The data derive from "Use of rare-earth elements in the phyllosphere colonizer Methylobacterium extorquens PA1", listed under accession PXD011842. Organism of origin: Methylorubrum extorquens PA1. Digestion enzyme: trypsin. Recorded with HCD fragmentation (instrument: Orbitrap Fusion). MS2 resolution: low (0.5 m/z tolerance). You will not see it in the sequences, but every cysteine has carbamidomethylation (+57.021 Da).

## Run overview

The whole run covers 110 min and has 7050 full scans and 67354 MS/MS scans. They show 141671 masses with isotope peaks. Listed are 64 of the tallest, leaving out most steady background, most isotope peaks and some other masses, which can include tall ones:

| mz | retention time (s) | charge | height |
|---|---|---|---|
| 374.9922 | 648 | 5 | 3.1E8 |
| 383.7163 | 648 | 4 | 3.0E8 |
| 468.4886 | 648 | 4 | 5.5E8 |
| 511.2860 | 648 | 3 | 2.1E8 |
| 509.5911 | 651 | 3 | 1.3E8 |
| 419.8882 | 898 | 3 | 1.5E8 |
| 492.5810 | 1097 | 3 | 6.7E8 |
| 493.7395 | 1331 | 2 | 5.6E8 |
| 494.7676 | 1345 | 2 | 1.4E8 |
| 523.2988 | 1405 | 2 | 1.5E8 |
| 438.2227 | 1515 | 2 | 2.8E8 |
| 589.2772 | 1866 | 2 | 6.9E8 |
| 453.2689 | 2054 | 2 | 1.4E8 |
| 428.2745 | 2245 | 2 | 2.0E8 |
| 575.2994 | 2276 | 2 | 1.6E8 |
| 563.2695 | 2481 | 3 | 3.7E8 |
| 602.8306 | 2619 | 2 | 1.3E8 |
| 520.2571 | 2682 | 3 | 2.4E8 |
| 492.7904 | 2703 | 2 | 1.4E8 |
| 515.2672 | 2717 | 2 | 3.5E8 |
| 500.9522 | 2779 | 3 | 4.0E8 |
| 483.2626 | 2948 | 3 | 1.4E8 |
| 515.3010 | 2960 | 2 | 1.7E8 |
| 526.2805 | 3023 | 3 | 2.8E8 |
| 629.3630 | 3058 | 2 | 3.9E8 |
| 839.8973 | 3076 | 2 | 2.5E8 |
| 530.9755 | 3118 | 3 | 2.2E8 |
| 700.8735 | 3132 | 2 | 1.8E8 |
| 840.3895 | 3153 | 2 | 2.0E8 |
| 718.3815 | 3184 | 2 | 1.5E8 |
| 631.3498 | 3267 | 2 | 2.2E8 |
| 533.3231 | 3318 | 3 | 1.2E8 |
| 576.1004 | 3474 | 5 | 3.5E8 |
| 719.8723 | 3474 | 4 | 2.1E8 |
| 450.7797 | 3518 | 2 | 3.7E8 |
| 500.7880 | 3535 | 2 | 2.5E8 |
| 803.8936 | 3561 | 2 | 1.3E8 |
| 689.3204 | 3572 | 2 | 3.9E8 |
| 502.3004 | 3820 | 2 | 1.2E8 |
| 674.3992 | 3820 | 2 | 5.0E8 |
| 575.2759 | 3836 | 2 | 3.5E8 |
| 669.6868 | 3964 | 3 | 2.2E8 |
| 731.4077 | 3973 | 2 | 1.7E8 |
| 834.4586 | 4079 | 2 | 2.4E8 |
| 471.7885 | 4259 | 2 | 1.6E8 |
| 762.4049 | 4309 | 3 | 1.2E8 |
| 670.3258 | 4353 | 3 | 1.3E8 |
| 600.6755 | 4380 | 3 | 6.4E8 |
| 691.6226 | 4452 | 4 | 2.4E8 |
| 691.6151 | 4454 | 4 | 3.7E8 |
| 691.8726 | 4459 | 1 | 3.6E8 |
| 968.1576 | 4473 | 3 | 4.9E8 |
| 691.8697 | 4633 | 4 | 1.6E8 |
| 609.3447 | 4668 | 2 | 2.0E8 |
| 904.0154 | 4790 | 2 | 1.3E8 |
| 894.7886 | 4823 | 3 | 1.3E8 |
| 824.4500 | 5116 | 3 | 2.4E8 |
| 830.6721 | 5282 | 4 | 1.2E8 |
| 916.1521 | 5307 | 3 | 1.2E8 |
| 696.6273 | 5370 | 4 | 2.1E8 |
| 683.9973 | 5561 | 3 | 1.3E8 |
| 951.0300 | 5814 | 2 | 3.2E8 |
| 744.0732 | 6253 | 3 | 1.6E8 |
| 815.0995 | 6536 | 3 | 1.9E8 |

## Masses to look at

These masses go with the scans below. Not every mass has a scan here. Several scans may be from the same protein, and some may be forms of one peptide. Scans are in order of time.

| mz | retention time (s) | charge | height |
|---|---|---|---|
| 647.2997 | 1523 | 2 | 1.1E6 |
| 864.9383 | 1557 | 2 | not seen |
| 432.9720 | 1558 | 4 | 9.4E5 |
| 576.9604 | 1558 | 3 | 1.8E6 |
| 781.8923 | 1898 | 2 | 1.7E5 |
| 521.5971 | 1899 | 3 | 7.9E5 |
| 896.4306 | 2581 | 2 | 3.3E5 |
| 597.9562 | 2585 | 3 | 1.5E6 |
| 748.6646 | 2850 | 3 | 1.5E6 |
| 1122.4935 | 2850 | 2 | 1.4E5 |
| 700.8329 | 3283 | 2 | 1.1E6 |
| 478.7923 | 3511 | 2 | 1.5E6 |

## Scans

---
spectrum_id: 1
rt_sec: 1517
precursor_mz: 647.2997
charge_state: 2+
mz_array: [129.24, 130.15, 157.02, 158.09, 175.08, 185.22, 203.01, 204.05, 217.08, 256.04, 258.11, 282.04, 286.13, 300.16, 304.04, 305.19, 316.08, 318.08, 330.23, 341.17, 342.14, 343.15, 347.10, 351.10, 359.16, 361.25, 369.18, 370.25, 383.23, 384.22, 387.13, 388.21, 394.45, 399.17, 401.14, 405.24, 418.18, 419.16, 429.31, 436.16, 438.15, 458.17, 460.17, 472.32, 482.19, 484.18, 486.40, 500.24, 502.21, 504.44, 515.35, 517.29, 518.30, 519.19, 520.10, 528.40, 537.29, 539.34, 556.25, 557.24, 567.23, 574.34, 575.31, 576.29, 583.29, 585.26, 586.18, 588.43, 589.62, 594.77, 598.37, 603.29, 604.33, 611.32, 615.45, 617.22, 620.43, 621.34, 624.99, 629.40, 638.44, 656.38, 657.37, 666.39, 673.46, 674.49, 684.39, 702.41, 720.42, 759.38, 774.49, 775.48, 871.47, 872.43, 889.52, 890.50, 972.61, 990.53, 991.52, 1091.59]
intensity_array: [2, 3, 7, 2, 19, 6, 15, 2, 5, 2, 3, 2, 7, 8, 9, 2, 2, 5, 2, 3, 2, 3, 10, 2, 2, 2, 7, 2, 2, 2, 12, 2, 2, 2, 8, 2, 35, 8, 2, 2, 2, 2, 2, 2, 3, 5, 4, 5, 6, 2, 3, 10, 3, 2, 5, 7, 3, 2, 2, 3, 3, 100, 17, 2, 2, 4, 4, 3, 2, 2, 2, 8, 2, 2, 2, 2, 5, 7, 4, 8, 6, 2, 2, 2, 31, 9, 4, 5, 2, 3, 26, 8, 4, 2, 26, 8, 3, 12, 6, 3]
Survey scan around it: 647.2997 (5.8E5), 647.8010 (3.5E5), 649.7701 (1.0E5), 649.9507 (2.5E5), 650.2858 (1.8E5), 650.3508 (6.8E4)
Assignment: SDTTDTVGVAGDR
Match confidence: very strong
Other possibilities: nothing close
Labelled peaks:
175.08	y1+ or a2+
185.22	b2-H2O+
203.01	b2+
286.13	b3-H2O+
304.04	b3+
347.10	y3+
387.13	b4-H2O+
388.21	b4-H2O+ M+1
401.14	y4-NH3+
418.18	y4+
419.16	y4+ M+1
500.24	y5-NH3+
502.21	b5-H2O+
517.29	y5+
518.30	y5+ M+1
520.10	b5+
557.24	y6-NH3+
574.34	y6+
575.31	y6+ M+1
603.29	b6-H2O+
604.33	b6-H2O+ M+1
621.34	b6+
673.46	y7+
674.49	y7+ M+1
702.41	b7-H2O+
759.38	b8-H2O+
774.49	y8+
775.48	y8+ M+1
871.47	y9-H2O+
889.52	y9+
890.50	y9+ M+1
972.61	y10-H2O+
990.53	y10+
991.52	y10+ M+1

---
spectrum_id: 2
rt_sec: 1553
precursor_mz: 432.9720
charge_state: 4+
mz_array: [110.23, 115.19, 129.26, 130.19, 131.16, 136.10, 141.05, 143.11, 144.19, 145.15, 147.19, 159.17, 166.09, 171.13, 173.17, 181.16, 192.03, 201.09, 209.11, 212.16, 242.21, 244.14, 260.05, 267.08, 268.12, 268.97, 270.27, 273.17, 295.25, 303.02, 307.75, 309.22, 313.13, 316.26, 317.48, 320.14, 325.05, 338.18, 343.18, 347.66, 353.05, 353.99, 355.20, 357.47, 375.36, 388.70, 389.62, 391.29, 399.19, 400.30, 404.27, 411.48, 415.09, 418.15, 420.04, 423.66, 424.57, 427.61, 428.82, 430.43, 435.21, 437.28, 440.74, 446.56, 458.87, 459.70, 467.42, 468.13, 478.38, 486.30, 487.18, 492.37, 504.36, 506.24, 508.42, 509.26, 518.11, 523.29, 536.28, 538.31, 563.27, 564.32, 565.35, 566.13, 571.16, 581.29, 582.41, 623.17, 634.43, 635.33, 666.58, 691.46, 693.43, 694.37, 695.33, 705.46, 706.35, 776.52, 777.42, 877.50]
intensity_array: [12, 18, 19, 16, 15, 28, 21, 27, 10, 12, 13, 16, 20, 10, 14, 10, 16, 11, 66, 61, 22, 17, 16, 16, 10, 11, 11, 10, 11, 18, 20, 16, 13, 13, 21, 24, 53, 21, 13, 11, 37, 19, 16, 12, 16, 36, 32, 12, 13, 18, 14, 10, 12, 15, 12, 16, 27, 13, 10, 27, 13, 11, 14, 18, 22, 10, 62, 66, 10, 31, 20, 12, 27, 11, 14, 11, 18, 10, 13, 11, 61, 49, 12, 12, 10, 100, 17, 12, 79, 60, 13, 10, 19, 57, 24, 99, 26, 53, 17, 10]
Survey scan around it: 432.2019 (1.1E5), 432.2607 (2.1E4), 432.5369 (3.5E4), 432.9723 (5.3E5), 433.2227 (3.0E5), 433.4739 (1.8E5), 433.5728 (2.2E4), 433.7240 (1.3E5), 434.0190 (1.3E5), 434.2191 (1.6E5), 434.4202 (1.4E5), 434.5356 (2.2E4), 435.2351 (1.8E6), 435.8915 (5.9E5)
Assignment: AHEENLTGTAAAYRPK
Match confidence: very strong
Other possibilities: nothing close
Labelled peaks:
136.10	immonium Y
147.19	y1+
181.16	a2+
209.11	b2+
244.14	y2+
320.14	b3-H2O+
338.18	b3+
400.30	y3+
468.13	y9++
563.27	y4+ or b5-H2O+
581.29	b5+
582.41	b5+ M+1
634.43	y5+
694.37	b6+
695.33	b6+ M+1
705.46	y6+
706.35	y6+ M+1
776.52	y7+
877.50	y8+

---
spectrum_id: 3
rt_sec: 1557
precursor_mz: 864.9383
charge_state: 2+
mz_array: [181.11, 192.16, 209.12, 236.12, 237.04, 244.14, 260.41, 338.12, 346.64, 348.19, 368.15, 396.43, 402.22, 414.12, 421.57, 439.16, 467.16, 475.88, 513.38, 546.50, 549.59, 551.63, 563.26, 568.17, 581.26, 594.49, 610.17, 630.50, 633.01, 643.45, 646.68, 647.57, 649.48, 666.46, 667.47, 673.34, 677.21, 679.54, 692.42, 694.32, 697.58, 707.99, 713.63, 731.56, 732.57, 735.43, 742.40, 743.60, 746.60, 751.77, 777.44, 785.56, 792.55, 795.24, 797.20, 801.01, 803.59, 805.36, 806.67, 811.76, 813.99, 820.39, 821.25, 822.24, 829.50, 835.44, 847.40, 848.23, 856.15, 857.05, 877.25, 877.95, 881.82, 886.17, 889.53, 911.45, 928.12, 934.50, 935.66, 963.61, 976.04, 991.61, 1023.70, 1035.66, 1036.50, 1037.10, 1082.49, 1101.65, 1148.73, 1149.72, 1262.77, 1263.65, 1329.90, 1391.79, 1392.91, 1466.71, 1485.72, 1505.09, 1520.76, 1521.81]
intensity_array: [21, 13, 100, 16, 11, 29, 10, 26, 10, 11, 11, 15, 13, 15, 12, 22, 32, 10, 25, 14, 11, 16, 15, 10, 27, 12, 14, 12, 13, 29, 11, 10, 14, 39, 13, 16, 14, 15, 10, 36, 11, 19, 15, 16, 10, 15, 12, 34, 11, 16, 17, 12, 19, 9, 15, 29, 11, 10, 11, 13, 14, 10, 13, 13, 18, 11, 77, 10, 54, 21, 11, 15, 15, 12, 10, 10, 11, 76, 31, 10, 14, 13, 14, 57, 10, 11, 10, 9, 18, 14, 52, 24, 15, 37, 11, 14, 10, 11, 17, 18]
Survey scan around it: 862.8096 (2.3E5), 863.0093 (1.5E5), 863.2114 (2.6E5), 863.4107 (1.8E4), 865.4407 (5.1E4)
The same neutral mass as scan 2, in a different charge state and at about the same time. Shared peaks include scan 2's b2+, b3+, b5+, b6+ and y2+.
Assignment: AHEENLTGTAAAYRPK
Match confidence: very strong
Other possibilities: nothing close
Labelled peaks:
181.11	a2+
209.12	b2+
244.14	y2+
338.12	b3+
439.16	a4+ or y8++
467.16	b4+
563.26	b5-H2O+ or y4+
581.26	b5+
677.21	b6-NH3+
694.32	b6+
743.60	b14++
777.44	b7-H2O+
795.24	b7+
829.50	y15++
856.15	precursor-H2O++
934.50	y9+
935.66	y9+ M+1
1035.66	y10+
1036.50	y10+ M+1
1148.73	y11+
1149.72	y11+ M+1
1262.77	y12+
1263.65	y12+ M+1
1391.79	y13+
1392.91	y13+ M+1
1485.72	b14+
1520.76	y14+
1521.81	y14+ M+1

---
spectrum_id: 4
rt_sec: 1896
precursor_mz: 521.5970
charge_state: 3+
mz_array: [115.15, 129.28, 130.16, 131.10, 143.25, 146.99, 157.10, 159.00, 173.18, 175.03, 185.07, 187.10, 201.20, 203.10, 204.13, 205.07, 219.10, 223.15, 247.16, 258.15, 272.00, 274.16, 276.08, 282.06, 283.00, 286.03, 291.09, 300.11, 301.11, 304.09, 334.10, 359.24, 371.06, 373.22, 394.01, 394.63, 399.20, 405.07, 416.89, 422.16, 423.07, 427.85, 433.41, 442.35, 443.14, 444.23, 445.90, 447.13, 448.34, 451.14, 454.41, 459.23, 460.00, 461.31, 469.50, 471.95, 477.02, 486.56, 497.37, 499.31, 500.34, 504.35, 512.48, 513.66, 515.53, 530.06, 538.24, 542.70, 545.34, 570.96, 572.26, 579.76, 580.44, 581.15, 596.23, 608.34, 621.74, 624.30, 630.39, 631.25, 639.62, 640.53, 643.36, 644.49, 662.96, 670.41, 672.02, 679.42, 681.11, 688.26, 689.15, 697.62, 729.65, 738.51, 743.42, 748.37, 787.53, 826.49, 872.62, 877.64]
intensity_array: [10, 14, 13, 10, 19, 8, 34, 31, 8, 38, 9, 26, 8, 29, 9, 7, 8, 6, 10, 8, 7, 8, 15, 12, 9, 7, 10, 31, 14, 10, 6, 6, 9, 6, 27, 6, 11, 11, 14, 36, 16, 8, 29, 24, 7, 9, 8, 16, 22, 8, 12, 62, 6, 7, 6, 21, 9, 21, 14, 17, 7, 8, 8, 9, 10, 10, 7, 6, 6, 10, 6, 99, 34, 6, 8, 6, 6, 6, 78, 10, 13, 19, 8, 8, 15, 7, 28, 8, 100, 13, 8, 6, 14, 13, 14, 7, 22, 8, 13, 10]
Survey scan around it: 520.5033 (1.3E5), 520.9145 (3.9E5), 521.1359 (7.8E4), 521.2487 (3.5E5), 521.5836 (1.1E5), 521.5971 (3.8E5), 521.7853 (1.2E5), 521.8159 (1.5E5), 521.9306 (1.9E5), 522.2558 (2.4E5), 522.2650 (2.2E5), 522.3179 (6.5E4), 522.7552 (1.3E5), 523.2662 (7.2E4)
Assignment: SDTTDTVGVAGDRIR
Match confidence: very strong
Other possibilities: nothing close
Labelled peaks:
157.10	y1-H2O+
175.03	y1+ or a2+
185.07	b2-H2O+
203.10	b2+
286.03	b3-H2O+
304.09	b3+
394.01	y7++
405.07	b4+
422.16	y8++
444.23	y3+
471.95	y9++
579.76	y11++
630.39	y12++
670.41	y6-NH3+
681.11	y13++
738.51	y14++

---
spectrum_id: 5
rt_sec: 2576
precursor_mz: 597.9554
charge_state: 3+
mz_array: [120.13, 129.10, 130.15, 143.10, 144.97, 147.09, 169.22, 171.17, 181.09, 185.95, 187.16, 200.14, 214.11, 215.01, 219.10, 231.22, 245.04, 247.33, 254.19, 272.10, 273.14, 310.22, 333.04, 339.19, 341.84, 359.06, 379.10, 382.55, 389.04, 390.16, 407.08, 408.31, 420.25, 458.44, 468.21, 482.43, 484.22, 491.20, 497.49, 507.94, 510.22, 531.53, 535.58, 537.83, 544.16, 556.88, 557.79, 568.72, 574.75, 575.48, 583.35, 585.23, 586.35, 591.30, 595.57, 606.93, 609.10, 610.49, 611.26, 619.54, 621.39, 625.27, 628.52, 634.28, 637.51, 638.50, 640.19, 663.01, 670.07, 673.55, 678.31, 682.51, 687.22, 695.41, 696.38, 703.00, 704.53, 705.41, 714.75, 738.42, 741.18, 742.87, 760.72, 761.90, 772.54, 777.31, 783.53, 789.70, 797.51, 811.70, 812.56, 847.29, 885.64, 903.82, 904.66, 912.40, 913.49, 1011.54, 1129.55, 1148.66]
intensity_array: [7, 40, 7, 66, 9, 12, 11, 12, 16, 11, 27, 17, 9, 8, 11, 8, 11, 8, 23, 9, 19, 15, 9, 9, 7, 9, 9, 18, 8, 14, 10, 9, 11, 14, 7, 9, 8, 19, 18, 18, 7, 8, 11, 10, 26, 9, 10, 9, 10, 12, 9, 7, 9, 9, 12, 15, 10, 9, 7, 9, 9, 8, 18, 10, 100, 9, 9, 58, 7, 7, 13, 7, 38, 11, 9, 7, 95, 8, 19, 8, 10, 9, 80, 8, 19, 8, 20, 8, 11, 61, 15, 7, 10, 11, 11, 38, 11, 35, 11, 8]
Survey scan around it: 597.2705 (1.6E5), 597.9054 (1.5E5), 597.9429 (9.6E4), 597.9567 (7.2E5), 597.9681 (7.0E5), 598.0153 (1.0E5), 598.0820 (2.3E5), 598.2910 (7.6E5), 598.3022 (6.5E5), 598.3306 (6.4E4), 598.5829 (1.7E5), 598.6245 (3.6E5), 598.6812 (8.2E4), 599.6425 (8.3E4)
Assignment: SGQFVGSDELGNKYYK
Match confidence: very strong
Other possibilities: nothing close
Labelled peaks:
120.13	immonium F
129.10	y1-H2O+
144.97	b2+
147.09	y1+
273.14	b3+
310.22	y2+
420.25	b4+
507.94	y8++
583.35	y4-H2O+
609.10	y10++
637.51	y11++
687.22	y12++
760.72	y13++
772.54	y6+
885.64	y7+
1129.55	y9+

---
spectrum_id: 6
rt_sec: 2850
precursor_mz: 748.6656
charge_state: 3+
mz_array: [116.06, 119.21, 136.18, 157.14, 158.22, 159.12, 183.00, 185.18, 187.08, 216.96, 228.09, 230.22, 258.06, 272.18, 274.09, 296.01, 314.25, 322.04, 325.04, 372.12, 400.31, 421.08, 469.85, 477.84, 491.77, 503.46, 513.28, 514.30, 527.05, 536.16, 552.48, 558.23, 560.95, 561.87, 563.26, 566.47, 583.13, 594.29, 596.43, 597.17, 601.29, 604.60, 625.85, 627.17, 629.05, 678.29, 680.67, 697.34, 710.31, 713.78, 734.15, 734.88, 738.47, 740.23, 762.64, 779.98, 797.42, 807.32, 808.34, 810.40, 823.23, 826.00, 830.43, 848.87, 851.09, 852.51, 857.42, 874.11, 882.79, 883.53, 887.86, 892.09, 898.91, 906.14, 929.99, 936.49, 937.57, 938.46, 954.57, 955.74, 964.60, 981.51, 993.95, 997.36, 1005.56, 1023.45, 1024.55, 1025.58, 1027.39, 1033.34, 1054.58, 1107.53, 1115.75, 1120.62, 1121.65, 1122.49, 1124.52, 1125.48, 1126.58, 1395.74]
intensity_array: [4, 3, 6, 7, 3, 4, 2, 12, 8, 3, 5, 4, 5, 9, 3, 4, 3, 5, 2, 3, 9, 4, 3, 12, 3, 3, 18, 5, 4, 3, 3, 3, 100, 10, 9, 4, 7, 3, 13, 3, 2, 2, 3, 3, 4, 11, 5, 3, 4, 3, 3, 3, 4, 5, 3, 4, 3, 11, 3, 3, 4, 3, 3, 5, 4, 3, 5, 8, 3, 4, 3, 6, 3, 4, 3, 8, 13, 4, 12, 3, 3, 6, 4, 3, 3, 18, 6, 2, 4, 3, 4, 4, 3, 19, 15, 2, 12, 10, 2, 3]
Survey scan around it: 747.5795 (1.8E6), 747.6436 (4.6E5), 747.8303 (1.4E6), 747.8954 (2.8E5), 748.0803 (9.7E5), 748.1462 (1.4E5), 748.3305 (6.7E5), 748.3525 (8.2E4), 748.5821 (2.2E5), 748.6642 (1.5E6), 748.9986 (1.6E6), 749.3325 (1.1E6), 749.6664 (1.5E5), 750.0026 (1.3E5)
Assignment: AWLCHNGDVAPSEEDYQPR
Match confidence: very strong
Other possibilities: nothing close
Labelled peaks:
136.18	immonium Y
159.12	immonium W
230.22	a2+
258.06	b2+
272.18	y2+
400.31	y3+
477.84	b8++
513.28	b4-H2O+
514.30	b4-H2O+ M+1
560.95	y9++
563.26	y4+
596.43	y10++
678.29	y5+
807.32	y6+
808.34	y6+ M+1
857.42	y15++
936.49	y7+
937.57	y16++
954.57	b8+
955.74	b8+ M+1
993.95	y17++
1023.45	y8+
1024.55	y8+ M+1
1120.62	y9+
1121.65	y9+ M+1
1124.52	b10+
1125.48	b10+ M+1

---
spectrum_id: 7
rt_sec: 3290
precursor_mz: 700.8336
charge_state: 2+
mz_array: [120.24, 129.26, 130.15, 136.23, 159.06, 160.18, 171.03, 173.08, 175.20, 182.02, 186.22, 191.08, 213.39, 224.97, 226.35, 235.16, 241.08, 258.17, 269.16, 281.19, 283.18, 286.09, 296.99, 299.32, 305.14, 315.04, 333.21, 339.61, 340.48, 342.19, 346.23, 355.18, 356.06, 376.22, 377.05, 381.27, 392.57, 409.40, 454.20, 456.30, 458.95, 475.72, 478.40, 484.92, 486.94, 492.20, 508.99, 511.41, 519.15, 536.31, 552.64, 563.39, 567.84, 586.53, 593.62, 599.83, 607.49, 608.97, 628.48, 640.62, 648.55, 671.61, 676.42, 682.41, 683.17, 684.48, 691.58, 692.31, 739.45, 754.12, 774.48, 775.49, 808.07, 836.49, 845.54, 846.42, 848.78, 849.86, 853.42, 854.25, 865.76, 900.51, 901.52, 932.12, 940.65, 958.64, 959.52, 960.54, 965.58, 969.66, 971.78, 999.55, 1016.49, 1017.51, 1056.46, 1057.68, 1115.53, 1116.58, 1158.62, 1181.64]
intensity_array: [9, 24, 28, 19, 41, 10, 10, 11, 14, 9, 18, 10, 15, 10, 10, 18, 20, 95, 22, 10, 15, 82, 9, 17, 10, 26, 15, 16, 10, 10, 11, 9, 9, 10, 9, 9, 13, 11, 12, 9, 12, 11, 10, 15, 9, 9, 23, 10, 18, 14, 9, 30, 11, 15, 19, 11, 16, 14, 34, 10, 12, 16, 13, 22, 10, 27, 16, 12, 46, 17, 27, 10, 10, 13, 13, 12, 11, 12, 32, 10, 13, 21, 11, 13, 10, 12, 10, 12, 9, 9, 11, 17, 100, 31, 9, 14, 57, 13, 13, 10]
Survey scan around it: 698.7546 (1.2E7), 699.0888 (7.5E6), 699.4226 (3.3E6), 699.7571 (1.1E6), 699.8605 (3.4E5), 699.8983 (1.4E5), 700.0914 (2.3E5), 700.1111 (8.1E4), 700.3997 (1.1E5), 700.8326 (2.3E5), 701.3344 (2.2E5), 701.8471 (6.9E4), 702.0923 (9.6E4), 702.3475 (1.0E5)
Assignment: WVVYNGYADASR
Match confidence: very strong
Other possibilities: nothing close
Labelled peaks:
136.23	immonium Y
175.20	y1+
258.17	a2+
286.09	b2+
333.21	y3+
508.99	y9++
519.15	y5+
682.41	y6+
739.45	y7+
853.42	y8+
854.25	y8+ M+1
1016.49	y9+
1017.51	y9+ M+1
1115.53	y10+
1116.58	y10+ M+1

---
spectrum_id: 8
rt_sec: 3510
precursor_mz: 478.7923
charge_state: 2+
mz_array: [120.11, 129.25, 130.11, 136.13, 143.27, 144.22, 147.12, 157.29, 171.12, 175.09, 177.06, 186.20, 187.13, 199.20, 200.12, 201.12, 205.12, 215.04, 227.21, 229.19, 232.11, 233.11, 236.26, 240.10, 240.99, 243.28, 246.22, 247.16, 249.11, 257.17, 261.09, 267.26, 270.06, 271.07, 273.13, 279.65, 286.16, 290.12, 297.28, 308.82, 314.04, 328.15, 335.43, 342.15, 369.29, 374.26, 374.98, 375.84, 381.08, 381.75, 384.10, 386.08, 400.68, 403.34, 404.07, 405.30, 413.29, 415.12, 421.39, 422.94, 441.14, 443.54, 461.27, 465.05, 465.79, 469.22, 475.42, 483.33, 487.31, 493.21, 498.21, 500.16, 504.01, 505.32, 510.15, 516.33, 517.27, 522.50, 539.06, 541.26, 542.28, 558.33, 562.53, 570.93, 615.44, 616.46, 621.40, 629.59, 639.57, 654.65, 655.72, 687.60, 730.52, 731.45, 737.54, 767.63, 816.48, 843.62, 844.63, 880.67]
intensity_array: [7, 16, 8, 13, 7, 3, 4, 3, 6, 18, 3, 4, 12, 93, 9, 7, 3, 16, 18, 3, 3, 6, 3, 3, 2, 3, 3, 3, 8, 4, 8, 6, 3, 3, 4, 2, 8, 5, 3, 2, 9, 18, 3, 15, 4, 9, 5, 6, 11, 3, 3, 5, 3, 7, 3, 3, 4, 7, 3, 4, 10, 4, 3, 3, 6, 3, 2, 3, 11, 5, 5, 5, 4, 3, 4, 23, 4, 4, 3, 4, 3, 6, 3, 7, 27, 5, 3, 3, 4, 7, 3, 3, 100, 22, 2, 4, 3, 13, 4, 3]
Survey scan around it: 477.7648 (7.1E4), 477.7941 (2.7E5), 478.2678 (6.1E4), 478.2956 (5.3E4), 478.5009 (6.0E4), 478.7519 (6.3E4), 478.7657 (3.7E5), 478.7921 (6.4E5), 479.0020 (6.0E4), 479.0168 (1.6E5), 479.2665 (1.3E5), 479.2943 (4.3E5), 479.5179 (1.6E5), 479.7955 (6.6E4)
Assignment: IIDVIIDR
Match confidence: very strong
Other possibilities: nothing close
Labelled peaks:
175.09	y1+
199.20	a2+
227.21	b2+
290.12	y2+
314.04	a3+
342.15	b3+
403.34	y3+
441.14	b4+
516.33	y4+
517.27	y4+ M+1
615.44	y5+
616.46	y5+ M+1
730.52	y6+
731.45	y6+ M+1
843.62	y7+
844.63	y7+ M+1

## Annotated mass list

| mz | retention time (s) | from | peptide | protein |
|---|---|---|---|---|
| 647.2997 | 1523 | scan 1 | SDTTDTVGVAGDR | DUF2312 domain-containing protein (A0AAX3WFF4) |
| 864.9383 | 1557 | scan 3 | AHEENLTGTAAAYRPK | NADH:ubiquinone oxidoreductase 17.2 kD subunit (A0A2N9AWF8) |
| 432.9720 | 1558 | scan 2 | AHEENLTGTAAAYRPK | NADH:ubiquinone oxidoreductase 17.2 kD subunit (A0A2N9AWF8) |
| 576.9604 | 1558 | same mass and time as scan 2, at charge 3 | AHEENLTGTAAAYRPK | NADH:ubiquinone oxidoreductase 17.2 kD subunit (A0A2N9AWF8) |
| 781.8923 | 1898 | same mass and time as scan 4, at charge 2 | SDTTDTVGVAGDRIR | DUF2312 domain-containing protein (A0AAX3WFF4) |
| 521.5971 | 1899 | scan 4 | SDTTDTVGVAGDRIR | DUF2312 domain-containing protein (A0AAX3WFF4) |
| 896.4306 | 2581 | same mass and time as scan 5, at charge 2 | SGQFVGSDELGNKYYK | NADH:ubiquinone oxidoreductase 17.2 kD subunit (A0A2N9AWF8) |
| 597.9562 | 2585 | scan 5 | SGQFVGSDELGNKYYK | NADH:ubiquinone oxidoreductase 17.2 kD subunit (A0A2N9AWF8) |
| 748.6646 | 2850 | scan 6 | AWLCHNGDVAPSEEDYQPR | NADH:ubiquinone oxidoreductase 17.2 kD subunit (A0A2N9AWF8) |
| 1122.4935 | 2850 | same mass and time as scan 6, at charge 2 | AWLCHNGDVAPSEEDYQPR | NADH:ubiquinone oxidoreductase 17.2 kD subunit (A0A2N9AWF8) |
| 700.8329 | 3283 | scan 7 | WVVYNGYADASR | NADH:ubiquinone oxidoreductase 17.2 kD subunit (A0A2N9AWF8) |
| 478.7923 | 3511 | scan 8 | IIDVIIDR | PRC-barrel domain protein (A0A2N9AQ00) |

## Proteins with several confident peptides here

- Scans 1 and 4: 2 peptides of DUF2312 domain-containing protein (KEC54_00620, A0AAX3WFF4, Methylorubrum extorquens). These scans cover residues 2-16 of its 91 residues.
- Scans 2, 3, 5, 6 and 7: 4 peptides of NADH:ubiquinone oxidoreductase 17.2 kD subunit (TK0001_5069, A0A2N9AWF8, Methylorubrum extorquens). These scans cover residues 60-75, 91-102, 109-127 and 132-147 of its 170 residues.